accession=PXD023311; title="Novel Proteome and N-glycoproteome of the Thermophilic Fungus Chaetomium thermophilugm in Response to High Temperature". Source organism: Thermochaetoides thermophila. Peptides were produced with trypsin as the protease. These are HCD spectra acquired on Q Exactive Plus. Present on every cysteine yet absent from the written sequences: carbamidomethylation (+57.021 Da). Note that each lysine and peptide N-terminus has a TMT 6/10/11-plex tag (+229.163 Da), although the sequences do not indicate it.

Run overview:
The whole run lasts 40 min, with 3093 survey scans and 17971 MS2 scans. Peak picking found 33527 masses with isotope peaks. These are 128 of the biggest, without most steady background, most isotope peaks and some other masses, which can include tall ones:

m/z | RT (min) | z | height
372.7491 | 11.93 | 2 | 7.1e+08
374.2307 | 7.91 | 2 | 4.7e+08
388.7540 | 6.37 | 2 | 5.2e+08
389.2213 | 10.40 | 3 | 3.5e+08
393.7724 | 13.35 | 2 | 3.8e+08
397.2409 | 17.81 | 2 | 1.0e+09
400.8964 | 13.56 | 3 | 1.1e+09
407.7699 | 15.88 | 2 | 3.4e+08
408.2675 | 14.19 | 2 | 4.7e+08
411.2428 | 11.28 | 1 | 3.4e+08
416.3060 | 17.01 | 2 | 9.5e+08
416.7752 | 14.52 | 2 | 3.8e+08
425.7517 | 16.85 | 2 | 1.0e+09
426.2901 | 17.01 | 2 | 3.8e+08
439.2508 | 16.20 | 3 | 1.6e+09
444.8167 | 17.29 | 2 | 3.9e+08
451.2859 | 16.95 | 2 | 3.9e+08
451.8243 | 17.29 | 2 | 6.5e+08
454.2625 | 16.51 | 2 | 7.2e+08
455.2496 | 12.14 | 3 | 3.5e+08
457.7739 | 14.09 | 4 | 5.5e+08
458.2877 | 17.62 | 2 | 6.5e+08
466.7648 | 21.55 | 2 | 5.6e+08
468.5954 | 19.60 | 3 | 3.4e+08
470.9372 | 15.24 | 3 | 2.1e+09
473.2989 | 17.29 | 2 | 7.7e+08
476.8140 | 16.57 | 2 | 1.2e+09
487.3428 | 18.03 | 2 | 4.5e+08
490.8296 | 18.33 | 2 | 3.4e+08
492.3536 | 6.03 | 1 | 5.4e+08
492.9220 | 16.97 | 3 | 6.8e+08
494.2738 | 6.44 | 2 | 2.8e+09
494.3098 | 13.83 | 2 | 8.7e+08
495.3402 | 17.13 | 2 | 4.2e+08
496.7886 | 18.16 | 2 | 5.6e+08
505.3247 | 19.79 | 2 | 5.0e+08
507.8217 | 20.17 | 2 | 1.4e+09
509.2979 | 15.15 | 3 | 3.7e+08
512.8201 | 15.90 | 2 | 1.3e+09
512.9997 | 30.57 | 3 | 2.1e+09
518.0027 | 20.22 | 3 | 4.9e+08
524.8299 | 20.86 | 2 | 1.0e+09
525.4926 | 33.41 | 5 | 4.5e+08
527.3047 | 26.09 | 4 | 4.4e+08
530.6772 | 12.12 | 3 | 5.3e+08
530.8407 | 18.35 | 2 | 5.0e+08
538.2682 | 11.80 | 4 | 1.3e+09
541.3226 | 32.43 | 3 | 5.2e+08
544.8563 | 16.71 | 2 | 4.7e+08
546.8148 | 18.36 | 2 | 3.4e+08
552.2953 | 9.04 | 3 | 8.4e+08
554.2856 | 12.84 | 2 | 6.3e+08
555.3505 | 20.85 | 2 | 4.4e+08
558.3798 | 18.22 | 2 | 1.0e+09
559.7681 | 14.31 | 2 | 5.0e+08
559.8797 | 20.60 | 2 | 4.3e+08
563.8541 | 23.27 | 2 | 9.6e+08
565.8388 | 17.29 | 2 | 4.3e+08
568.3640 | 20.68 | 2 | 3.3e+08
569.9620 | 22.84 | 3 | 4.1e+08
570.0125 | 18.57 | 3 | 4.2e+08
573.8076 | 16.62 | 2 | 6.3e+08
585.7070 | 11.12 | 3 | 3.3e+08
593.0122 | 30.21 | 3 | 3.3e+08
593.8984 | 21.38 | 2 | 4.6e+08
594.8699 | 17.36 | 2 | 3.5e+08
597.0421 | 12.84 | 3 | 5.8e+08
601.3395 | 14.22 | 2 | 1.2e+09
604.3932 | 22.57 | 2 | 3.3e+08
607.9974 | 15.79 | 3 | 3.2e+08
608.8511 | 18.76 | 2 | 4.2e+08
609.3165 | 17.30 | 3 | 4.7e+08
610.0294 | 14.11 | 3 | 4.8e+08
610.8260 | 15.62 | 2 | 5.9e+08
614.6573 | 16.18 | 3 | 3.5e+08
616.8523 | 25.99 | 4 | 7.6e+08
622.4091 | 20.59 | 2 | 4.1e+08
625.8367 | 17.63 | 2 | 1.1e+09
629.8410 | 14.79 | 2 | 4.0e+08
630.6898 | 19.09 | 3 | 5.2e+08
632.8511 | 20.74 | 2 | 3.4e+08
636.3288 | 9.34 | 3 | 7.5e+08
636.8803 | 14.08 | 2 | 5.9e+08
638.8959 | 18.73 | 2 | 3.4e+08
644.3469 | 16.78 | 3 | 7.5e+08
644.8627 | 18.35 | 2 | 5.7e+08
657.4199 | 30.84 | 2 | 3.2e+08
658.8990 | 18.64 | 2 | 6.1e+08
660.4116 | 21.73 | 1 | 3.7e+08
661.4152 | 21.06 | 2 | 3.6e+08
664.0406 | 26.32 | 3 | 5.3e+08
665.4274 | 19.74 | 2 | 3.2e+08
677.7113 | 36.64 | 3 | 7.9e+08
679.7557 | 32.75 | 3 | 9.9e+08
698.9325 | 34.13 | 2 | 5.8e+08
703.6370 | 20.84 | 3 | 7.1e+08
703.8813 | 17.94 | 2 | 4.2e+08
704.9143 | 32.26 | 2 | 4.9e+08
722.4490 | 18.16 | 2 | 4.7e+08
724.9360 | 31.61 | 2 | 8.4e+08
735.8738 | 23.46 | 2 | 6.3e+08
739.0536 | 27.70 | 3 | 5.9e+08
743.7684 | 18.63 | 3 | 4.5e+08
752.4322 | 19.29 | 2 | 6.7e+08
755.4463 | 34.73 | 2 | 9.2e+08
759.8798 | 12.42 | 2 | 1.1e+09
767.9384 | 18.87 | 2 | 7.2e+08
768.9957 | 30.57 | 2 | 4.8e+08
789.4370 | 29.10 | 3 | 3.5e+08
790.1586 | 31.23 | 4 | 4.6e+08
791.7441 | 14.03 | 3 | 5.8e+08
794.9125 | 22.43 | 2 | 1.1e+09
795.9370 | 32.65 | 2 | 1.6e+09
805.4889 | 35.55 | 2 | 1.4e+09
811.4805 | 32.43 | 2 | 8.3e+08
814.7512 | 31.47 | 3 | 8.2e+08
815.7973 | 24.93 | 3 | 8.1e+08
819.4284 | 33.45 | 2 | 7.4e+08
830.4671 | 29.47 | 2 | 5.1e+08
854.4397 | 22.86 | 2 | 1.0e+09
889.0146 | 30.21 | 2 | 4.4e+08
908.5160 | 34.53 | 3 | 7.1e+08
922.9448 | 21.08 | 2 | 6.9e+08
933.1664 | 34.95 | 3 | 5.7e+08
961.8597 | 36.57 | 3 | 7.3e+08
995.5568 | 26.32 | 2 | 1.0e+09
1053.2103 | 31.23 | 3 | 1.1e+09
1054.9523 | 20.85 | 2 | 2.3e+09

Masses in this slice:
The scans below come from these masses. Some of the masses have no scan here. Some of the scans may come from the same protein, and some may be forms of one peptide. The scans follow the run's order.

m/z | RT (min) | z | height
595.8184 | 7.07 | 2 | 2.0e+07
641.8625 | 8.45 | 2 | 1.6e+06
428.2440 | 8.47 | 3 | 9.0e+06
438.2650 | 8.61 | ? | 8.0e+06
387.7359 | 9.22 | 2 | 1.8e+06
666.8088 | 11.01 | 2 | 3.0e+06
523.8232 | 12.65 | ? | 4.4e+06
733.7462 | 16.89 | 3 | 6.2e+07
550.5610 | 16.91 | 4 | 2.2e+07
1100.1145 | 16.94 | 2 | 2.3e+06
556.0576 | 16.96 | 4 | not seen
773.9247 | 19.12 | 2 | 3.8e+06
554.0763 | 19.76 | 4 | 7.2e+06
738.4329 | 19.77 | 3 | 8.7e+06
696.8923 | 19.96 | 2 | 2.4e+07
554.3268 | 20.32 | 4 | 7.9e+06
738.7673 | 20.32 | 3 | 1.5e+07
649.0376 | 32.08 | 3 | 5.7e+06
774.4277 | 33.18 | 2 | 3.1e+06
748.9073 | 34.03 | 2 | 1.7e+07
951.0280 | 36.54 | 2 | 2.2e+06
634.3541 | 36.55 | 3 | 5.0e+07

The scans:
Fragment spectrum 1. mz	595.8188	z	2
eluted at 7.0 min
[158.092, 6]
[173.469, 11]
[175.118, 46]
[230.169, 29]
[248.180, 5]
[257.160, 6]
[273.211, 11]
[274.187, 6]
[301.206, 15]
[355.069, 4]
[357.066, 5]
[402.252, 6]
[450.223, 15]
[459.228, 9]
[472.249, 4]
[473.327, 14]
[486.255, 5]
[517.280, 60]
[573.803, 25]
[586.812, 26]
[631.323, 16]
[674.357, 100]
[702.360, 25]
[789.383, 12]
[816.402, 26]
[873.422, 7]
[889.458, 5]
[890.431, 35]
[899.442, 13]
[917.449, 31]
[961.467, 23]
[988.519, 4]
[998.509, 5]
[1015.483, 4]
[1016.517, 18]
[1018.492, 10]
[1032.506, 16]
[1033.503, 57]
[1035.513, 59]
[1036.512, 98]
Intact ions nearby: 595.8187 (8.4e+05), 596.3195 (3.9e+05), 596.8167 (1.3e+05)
Fragment matches:
- 175.12: y1
- 274.19: y2
- 674.36: y7
- 789.38: y8
- 890.43: y9
- 301.21: b1
- 402.25: b2
- 517.28: b3
- 631.32: b5
- 702.36: b6
- 816.40: b7
- 917.45: b8
- 1016.52: b9
- 158.09: y1-NH3
- 257.16: y2-NH3
- 472.25: y4-NH3
- 899.44: b8-H2O
- 998.51: b9-H2O
- 273.21: a1
- 889.46: a8
- 988.52: a9
- 586.81: parent-H2O^2
- 230.17: tag ion
ID: ATDGGANTVR - 99%

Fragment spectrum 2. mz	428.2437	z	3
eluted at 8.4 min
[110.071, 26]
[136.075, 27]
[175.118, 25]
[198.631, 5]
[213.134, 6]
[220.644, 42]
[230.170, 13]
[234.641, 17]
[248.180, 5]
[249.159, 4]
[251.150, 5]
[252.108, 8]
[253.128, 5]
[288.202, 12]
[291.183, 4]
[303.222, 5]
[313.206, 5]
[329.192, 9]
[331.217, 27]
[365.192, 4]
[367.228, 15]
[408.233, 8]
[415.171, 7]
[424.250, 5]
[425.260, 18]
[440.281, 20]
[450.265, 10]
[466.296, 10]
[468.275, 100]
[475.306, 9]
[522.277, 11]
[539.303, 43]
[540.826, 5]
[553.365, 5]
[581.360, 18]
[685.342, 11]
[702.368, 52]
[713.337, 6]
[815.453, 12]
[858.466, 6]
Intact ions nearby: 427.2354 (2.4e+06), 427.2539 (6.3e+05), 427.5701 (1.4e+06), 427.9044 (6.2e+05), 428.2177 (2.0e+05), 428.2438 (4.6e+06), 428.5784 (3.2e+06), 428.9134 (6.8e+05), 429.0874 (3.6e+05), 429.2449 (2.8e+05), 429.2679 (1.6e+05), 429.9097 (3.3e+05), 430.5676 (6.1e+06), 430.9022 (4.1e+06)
Fragment matches:
- 175.12: y1
- 288.20: y2
- 425.26: y3
- 213.13: y3^2
- 539.30: y4
- 702.37: y5
- 815.45: y6
- 408.23: y6^2
- 331.22: b1
- 468.28: b2
- 234.64: b2^2
- 581.36: b3
- 291.18: b3^2
- 858.47: b5
- 522.28: y4-NH3
- 685.34: y5-NH3
- 450.27: b2-H2O
- 303.22: a1
- 440.28: a2
- 553.37: a3
- 251.15: internal HL
- 252.11: internal NH
- 365.19: internal NHL
- 415.17: internal YNH
- 110.07: imm. H
- 136.08: imm. Y
- 230.17: tag ion
ID: THLYNHLR - 99%

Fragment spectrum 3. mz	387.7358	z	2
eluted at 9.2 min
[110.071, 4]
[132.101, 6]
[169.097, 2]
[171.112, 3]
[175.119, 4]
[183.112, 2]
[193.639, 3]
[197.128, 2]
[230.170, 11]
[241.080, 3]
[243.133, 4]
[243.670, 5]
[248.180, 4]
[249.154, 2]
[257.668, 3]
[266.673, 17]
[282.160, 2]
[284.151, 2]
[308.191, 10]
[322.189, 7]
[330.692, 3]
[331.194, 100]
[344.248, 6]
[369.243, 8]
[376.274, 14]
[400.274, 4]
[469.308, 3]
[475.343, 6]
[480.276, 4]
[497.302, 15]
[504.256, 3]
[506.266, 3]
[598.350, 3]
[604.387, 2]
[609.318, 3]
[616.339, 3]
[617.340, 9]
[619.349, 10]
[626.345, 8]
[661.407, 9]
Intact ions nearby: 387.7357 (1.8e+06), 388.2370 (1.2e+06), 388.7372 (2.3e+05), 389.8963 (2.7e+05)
Fragment matches: nothing assigned
ID: unidentified

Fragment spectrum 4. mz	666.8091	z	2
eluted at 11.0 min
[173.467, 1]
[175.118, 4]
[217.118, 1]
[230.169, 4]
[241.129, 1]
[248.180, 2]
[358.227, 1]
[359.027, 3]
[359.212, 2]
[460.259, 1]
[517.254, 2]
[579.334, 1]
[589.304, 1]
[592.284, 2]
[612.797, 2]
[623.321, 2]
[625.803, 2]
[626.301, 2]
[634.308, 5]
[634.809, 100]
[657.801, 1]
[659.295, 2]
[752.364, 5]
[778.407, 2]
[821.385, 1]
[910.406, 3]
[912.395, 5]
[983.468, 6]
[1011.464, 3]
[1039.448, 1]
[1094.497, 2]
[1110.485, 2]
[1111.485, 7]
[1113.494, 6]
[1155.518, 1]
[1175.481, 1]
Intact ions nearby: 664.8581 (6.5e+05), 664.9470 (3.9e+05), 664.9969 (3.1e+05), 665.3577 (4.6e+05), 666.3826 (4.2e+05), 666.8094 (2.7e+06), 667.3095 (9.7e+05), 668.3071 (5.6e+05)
Fragment matches:
- 175.12: y1
- 359.21: b1
- 460.26: b2
- 623.32: b3
- 752.36: b4
- 912.40: b5
- 1011.46: b6
- 517.25: y4-CH4SO
- 910.41: y7-CH4SO
- 1094.50: b7-CH4SO
- 983.47: a6
- 634.81: parent-CH4SO^2
- 657.80: parent-H2O^2
- 230.17: tag ion
ID: ETYECVM(ox)R - 90%

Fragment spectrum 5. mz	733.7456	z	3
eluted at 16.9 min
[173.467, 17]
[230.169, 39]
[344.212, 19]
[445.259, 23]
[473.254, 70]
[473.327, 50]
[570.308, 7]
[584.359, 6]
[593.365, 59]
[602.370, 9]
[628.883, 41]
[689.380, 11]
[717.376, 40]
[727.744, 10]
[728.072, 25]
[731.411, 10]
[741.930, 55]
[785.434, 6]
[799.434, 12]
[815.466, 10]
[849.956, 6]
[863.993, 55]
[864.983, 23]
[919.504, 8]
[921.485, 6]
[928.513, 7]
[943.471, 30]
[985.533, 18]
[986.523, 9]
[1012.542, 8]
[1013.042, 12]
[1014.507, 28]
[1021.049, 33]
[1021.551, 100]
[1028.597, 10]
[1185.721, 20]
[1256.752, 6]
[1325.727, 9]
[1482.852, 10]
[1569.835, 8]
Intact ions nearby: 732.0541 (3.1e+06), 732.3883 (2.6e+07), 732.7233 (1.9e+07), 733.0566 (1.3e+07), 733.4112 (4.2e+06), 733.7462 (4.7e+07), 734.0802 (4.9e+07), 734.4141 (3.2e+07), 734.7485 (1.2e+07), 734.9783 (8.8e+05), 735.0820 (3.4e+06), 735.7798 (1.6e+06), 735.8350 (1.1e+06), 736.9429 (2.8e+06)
Fragment matches:
- 473.33: y2
- 602.37: y3
- 731.41: y4
- 1185.72: y6
- 593.37: y6^2
- 1256.75: y7
- 628.88: y7^2
- 1482.85: y9
- 741.93: y9^2
- 815.47: y10^2
- 863.99: y11^2
- 928.51: y12^2
- 344.21: b1
- 473.25: b2
- 570.31: b3
- 717.38: b4
- 943.47: b6
- 1014.51: b7
- 799.43: b10^2
- 584.36: y3-H2O
- 919.50: y12-H2O^2
- 445.26: a2
- 689.38: a4
- 727.74: parent-H2O^3
- 728.07: parent-NH3^3
- 230.17: tag ion
ID: NEPFPEAPKEEPK - 99%

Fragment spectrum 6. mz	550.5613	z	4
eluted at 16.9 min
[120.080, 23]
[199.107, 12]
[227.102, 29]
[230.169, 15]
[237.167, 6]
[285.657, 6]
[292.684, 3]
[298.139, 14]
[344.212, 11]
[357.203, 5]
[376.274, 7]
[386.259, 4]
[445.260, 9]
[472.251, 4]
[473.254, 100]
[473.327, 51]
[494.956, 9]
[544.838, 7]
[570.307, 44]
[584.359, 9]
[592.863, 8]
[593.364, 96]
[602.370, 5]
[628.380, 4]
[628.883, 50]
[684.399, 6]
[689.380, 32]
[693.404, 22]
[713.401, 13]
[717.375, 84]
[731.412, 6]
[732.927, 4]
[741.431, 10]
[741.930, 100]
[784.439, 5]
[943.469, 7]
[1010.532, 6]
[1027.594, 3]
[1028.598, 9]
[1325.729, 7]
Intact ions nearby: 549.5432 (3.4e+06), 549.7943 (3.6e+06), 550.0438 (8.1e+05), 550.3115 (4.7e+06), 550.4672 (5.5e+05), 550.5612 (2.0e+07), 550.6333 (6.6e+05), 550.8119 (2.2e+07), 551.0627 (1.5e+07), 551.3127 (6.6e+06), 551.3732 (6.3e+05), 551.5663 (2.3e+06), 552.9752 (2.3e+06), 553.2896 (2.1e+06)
The same neutral mass as scan 5, in a different charge state and at about the same time. The peaks in common include that scan's b4, b6, y2, y3, y4, y6^2, y7^2 and y9^2.
Fragment matches:
- 376.27: y1
- 473.33: y2
- 237.17: y2^2
- 602.37: y3
- 731.41: y4
- 544.84: y5^2
- 593.36: y6^2
- 628.88: y7^2
- 693.40: y8^2
- 741.93: y9^2
- 494.96: y9^3
- 344.21: b1
- 473.25: b2
- 570.31: b3
- 717.38: b4
- 943.47: b6
- 584.36: y3-H2O
- 292.68: y3-H2O^2
- 713.40: y4-H2O
- 357.20: y4-H2O^2
- 684.40: y8-H2O^2
- 732.93: y9-H2O^2
- 445.26: a2
- 689.38: a4
- 199.11: internal EP-CO
- 227.10: internal EP
- 298.14: internal PEA
- 120.08: imm. F
- 230.17: tag ion
ID: NEPFPEAPKEEPK - 99%

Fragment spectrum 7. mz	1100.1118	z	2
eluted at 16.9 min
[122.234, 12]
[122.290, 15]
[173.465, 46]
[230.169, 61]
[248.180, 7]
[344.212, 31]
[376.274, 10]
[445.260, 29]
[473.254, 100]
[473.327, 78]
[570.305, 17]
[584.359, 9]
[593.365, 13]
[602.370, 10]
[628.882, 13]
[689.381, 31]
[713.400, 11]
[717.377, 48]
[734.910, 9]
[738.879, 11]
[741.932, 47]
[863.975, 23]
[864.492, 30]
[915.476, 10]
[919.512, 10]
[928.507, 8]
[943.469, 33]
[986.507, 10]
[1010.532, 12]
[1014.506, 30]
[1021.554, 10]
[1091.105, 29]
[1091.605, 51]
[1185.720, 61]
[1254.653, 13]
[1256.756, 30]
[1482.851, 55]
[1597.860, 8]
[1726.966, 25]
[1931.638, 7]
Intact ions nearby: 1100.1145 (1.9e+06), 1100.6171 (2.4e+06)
Same neutral mass as scan 5, in a different charge state and at about the same time. The peaks in common include scan 5's y3, y6, y6^2, y7, y7^2, y9, y9^2 and y12^2.
Fragment matches:
- 376.27: y1
- 473.33: y2
- 602.37: y3
- 1185.72: y6
- 593.37: y6^2
- 1256.76: y7
- 628.88: y7^2
- 1482.85: y9
- 741.93: y9^2
- 1726.97: y11
- 928.51: y12^2
- 344.21: b1
- 473.25: b2
- 570.31: b3
- 717.38: b4
- 943.47: b6
- 1014.51: b7
- 734.91: b9^2
- 1597.86: b10
- 584.36: y3-H2O
- 713.40: y4-H2O
- 919.51: y12-H2O^2
- 445.26: a2
- 689.38: a4
- 915.48: a6
- 986.51: a7
- 1091.11: parent-H2O^2
- 1091.61: parent-NH3^2
- 230.17: tag ion
ID: NEPFPEAPKEEPK - 99%

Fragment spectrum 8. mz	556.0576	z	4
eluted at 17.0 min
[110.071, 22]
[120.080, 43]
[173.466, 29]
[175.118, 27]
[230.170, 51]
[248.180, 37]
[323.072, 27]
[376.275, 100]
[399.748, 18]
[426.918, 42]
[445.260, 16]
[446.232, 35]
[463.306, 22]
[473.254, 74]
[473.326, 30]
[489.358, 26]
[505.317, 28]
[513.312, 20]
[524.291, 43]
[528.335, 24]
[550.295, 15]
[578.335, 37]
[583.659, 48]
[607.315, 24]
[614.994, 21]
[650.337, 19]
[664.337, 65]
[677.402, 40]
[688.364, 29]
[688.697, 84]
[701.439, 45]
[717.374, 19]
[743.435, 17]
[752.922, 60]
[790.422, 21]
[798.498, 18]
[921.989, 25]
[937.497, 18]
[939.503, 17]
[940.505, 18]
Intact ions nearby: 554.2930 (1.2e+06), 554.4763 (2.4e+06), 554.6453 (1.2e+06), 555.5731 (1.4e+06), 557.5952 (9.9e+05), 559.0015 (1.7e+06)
Fragment matches:
- 376.28: y1
- 473.33: y2
- 752.92: y9^2
- 583.66: y11^3
- 939.50: y12^2
- 473.25: b2
- 717.37: b4
- 445.26: a2
- 120.08: imm. F
- 230.17: tag ion
ID: NEPFPEAPKEEPK plus a sodium ion in place of a proton (+21.982 Da), site not determined - 40%

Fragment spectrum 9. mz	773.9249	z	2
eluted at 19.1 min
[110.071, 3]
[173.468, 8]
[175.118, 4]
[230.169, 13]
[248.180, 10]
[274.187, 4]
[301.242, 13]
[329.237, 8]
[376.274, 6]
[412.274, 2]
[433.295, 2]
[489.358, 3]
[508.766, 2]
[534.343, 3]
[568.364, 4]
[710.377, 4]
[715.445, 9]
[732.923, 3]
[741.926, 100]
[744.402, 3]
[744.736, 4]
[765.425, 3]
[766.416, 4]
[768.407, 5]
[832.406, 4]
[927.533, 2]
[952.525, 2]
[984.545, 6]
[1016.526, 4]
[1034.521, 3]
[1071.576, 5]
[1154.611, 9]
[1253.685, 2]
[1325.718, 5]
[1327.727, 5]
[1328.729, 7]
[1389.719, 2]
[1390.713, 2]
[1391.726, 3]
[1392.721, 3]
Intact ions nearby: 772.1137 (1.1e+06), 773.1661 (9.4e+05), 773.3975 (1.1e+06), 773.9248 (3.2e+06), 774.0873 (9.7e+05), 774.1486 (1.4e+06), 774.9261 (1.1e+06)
Fragment matches:
- 175.12: y1
- 715.45: y7
- 927.53: y9
- 984.55: y10
- 1071.58: y11
- 329.24: b1
- 832.41: b6
- 1016.53: b8
- 1154.61: y12-CH4SO
- 412.27: b2-CH4SO
- 768.41: b6-CH4SO
- 952.53: b8-CH4SO
- 301.24: a1
- 741.93: parent-CH4SO^2
- 230.17: tag ion
ID: VM(ox)SGPDLAVAVSR - 99%

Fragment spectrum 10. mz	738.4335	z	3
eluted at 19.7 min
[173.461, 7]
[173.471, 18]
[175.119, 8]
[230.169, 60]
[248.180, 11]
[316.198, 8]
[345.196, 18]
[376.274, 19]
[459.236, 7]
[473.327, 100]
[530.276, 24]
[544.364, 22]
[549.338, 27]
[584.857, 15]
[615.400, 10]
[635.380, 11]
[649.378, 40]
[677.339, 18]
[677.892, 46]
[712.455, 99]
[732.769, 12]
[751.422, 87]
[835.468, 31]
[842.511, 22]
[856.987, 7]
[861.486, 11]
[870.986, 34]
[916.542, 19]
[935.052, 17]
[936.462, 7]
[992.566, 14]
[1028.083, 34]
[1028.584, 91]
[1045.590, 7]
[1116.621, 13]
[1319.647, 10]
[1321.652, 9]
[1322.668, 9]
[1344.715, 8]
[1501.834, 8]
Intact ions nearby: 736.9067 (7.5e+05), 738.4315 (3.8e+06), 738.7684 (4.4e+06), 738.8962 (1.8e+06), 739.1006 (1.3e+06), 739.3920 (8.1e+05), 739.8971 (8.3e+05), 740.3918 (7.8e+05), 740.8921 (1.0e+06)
Fragment matches:
- 376.27: y1
- 473.33: y2
- 544.36: y3
- 615.40: y4
- 712.46: y5
- 916.54: y7
- 1045.59: y8
- 1116.62: y9
- 842.51: y12^2
- 935.05: y15^2
- 345.20: b1
- 459.24: b3
- 530.28: b4
- 549.34: b7^2
- 584.86: b8^2
- 649.38: b9^2
- 677.89: b10^2
- 1501.83: b11
- 751.42: b11^2
- 835.47: b13^2
- 870.99: b14^2
- 230.17: tag ion
ID: N(deam)GGAPLKAEGFPAAPK - 99%

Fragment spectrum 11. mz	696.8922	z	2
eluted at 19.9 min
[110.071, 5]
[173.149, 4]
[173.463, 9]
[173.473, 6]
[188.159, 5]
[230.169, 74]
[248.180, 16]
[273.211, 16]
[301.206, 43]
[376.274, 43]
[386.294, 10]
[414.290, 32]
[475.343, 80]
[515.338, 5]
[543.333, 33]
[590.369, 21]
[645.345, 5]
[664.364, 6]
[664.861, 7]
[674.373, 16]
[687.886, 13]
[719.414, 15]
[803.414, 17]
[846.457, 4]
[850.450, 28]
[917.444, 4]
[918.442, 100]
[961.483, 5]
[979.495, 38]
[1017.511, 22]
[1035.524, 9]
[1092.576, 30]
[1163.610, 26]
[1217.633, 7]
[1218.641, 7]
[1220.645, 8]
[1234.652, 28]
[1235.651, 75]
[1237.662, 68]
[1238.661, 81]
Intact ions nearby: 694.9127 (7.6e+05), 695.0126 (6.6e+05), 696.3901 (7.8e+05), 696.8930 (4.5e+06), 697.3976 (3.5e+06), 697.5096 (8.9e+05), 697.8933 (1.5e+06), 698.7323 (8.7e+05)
Fragment matches:
- 376.27: y1
- 475.34: y2
- 590.37: y3
- 719.41: y4
- 850.45: y5
- 979.50: y6
- 1092.58: y7
- 301.21: b1
- 414.29: b2
- 543.33: b3
- 674.37: b4
- 803.41: b5
- 918.44: b6
- 1017.51: b7
- 961.48: y6-H2O
- 273.21: a1
- 386.29: a2
- 515.34: a3
- 687.89: parent-H2O^2
- 230.17: tag ion
ID: AIEMEDVK - 99%

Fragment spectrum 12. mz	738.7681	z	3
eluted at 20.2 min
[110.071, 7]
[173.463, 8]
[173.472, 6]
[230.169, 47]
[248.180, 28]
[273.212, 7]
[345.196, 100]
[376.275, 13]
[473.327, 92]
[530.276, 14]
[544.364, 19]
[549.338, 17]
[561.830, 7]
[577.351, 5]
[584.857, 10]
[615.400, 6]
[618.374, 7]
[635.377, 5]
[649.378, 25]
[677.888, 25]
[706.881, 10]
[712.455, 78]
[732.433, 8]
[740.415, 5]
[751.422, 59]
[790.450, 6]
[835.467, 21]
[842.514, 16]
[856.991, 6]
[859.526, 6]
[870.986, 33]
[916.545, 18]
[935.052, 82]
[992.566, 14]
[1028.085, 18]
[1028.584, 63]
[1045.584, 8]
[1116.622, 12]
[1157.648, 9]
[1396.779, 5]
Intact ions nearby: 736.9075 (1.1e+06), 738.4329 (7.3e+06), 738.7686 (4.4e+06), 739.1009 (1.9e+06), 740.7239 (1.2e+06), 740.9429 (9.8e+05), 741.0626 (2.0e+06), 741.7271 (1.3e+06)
Fragment matches:
- 376.28: y1
- 473.33: y2
- 544.36: y3
- 615.40: y4
- 712.46: y5
- 859.53: y6
- 916.55: y7
- 1045.58: y8
- 1116.62: y9
- 842.51: y12^2
- 935.05: y15^2
- 345.20: b1
- 530.28: b4
- 740.42: b6
- 549.34: b7^2
- 584.86: b8^2
- 649.38: b9^2
- 677.89: b10^2
- 751.42: b11^2
- 835.47: b13^2
- 870.99: b14^2
- 732.43: parent-H2O^3
- 230.17: tag ion
ID: N(deam)GGAPLKAEGFPAAPK via the M+1 peak - 90%

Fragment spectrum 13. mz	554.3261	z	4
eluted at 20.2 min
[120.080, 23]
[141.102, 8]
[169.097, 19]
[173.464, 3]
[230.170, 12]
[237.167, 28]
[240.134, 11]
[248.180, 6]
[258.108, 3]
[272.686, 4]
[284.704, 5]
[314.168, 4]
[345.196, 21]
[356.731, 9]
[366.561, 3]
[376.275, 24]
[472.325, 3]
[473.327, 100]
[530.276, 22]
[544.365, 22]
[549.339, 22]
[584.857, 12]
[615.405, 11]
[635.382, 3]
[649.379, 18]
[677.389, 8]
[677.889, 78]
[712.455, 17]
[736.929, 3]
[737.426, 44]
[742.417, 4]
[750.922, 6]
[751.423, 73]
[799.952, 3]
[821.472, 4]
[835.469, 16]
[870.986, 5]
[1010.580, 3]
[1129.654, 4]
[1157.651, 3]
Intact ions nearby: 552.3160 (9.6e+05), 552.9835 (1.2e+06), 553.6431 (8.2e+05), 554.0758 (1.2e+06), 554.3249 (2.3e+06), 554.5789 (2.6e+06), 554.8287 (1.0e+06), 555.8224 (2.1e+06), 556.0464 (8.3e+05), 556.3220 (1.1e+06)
Fragment matches:
- 376.28: y1
- 473.33: y2
- 237.17: y2^2
- 544.37: y3
- 272.69: y3^2
- 615.41: y4
- 712.46: y5
- 356.73: y5^2
- 345.20: b1
- 530.28: b4
- 549.34: b7^2
- 584.86: b8^2
- 649.38: b9^2
- 677.89: b10^2
- 751.42: b11^2
- 799.95: b12^2
- 835.47: b13^2
- 870.99: b14^2
- 742.42: b11-H2O^2
- 141.10: internal AP-CO
- 169.10: internal AP
- 240.13: internal PAA
- 258.11: internal AEG
- 120.08: imm. F
- 230.17: tag ion
ID: N(deam)GGAPLKAEGFPAAPK via the M+1 peak - 75%

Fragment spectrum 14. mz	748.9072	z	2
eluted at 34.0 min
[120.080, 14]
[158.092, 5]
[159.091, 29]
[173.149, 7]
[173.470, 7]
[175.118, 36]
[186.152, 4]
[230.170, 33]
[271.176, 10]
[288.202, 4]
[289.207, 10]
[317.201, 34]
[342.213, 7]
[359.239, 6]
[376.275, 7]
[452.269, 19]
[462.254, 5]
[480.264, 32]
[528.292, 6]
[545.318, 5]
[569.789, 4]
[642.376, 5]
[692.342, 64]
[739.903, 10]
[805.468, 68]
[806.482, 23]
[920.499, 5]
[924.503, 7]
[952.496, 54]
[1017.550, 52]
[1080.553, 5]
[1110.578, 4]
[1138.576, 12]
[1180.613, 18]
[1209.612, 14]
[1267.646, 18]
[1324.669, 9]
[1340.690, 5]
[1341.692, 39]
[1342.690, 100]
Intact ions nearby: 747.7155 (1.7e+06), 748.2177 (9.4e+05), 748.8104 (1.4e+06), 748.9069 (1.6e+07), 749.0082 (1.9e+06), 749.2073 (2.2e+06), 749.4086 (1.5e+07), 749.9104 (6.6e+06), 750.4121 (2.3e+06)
Fragment matches:
- 175.12: y1
- 288.20: y2
- 359.24: y3
- 545.32: y4
- 805.47: y6
- 920.50: y7
- 1017.55: y8
- 1180.61: y9
- 317.20: b1
- 480.26: b2
- 692.34: b4
- 952.50: b6
- 1138.58: b7
- 1209.61: b8
- 158.09: y1-NH3
- 271.18: y2-NH3
- 342.21: y3-NH3
- 528.29: y4-NH3
- 462.25: b2-H2O
- 289.21: a1
- 452.27: a2
- 924.50: a6
- 1110.58: a7
- 739.90: parent-H2O^2
- 120.08: imm. F
- 159.09: imm. W
- 230.17: tag ion
ID: SYPDLFWALR - 99%

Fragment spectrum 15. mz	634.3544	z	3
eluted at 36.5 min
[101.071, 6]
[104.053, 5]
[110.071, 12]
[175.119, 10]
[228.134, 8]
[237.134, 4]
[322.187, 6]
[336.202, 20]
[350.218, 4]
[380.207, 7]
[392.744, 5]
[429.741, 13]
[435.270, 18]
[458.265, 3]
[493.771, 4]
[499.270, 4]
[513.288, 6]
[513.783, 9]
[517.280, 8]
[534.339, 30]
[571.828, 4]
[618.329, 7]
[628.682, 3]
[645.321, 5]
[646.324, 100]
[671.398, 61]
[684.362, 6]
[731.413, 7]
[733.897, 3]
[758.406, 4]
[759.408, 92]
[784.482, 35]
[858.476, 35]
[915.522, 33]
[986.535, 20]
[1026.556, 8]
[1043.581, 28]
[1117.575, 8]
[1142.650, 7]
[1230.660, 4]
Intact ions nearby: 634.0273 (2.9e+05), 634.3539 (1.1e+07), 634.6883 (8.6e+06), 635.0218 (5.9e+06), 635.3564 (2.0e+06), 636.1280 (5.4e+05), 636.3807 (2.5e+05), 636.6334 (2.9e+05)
Fragment matches:
- 175.12: y1
- 322.19: y2
- 435.27: y3
- 534.34: y4
- 671.40: y5
- 336.20: y5^2
- 784.48: y6
- 392.74: y6^2
- 915.52: y7
- 458.27: y7^2
- 1043.58: y8
- 1142.65: y9
- 571.83: y9^2
- 517.28: b3
- 646.32: b4
- 759.41: b5
- 858.48: b6
- 986.54: b7
- 1117.58: b8
- 1230.66: b9
- 684.36: b10^2
- 733.90: b11^2
- 1026.56: y8-NH3
- 513.78: y8-NH3^2
- 499.27: b3-H2O
- 618.33: a4
- 731.41: a5
- 628.68: parent-NH3^3
- 228.13: internal VQ
- 237.13: internal HV
- 350.22: internal LHV
- 101.07: imm. Q
- 104.05: imm. M
- 110.07: imm. H
ID: EASEIVQMLHVLFR - 99%

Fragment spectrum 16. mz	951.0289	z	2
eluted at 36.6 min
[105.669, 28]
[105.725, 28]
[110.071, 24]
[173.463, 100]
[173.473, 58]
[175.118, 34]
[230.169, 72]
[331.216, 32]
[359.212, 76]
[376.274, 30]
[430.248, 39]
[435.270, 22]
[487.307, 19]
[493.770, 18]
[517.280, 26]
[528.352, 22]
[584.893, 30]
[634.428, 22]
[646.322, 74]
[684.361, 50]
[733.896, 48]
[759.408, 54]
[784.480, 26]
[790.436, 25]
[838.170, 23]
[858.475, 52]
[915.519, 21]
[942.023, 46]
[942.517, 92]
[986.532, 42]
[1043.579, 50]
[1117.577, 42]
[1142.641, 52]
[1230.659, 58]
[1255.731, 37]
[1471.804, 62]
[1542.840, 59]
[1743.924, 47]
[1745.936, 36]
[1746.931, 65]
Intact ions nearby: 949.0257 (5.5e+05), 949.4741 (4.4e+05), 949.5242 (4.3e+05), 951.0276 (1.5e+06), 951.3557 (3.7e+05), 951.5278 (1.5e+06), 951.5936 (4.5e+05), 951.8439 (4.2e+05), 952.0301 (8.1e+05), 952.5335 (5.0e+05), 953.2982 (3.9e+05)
Same neutral mass as scan 15, at another charge and at about the same time. Recurring here: scan 15's b10^2, b11^2, y1, y3, y6, y7, y8 and y9.
Fragment matches:
- 175.12: y1
- 435.27: y3
- 784.48: y6
- 915.52: y7
- 1043.58: y8
- 1142.64: y9
- 1255.73: y10
- 1471.80: y12
- 1542.84: y13
- 359.21: b1
- 430.25: b2
- 517.28: b3
- 646.32: b4
- 759.41: b5
- 858.48: b6
- 986.53: b7
- 1117.58: b8
- 1230.66: b9
- 684.36: b10^2
- 733.90: b11^2
- 790.44: b12^2
- 331.22: a1
- 942.02: parent-H2O^2
- 942.52: parent-NH3^2
- 110.07: imm. H
- 230.17: tag ion
ID: EASEIVQMLHVLFR - 99%

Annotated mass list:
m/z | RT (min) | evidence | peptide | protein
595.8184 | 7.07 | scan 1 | ATDGGANTVR | Nitronate monooxygenase domain-containing protein (G0SI66)
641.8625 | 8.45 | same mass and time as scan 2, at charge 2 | THLYNHLR | Nitronate monooxygenase domain-containing protein (G0SI66)
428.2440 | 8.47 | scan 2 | THLYNHLR | Nitronate monooxygenase domain-containing protein (G0SI66)
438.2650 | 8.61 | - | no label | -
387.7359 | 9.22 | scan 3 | no label | -
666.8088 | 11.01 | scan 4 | ETYECVM(ox)R | Ribonucleoside-diphosphate reductase (G0RYL1)
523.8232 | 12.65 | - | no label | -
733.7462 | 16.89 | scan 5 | NEPFPEAPKEEPK | Reticulon-like protein (G0S8M4)
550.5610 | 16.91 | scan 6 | NEPFPEAPKEEPK | Reticulon-like protein (G0S8M4)
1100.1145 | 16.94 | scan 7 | NEPFPEAPKEEPK | Reticulon-like protein (G0S8M4)
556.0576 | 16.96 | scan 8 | NEPFPEAPKEEPK and a sodium ion in place of a proton (+21.982 Da), position not fixed by the fragments (only a guess) | Reticulon-like protein (G0S8M4), if the peptide is right
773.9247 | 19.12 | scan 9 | VM(ox)SGPDLAVAVSR | Nitronate monooxygenase domain-containing protein (G0SI66)
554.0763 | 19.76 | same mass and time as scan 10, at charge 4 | N(deam)GGAPLKAEGFPAAPK | Reticulon-like protein (G0S8M4)
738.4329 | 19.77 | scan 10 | N(deam)GGAPLKAEGFPAAPK | Reticulon-like protein (G0S8M4)
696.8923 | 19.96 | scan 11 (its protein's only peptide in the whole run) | AIEMEDVK | AP-1 complex subunit mu-1-like protein (G0SD31) (rests on one peptide)
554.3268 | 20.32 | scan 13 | N(deam)GGAPLKAEGFPAAPK via the M+1 peak (uncertain) | Reticulon-like protein (G0S8M4), if the peptide is right
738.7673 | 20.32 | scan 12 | N(deam)GGAPLKAEGFPAAPK via the M+1 peak | Reticulon-like protein (G0S8M4)
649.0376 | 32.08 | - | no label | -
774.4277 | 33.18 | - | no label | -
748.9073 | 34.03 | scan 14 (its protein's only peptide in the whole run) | SYPDLFWALR | Isoamyl alcohol oxidase-like protein (G0SEM1) (rests on one peptide)
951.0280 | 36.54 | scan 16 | EASEIVQMLHVLFR | Nitronate monooxygenase domain-containing protein (G0SI66)
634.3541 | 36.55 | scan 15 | EASEIVQMLHVLFR | Nitronate monooxygenase domain-containing protein (G0SI66)

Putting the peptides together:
- Scans 1, 2, 9, 15 and 16: 4 peptides of Nitronate monooxygenase domain-containing protein (CTHT_0074680, G0SI66, Chaetomium thermophilum). These scans cover residues 33-45, 250-267 and 346-359 of its 359 residues.
- Scans 5, 6, 7, 10 and 12: 2 peptides of Reticulon-like protein (CTHT_0038600, G0S8M4, Chaetomium thermophilum). These scans cover residues 309-337 of its 358 residues. Scans 8 and 13 may belong here too.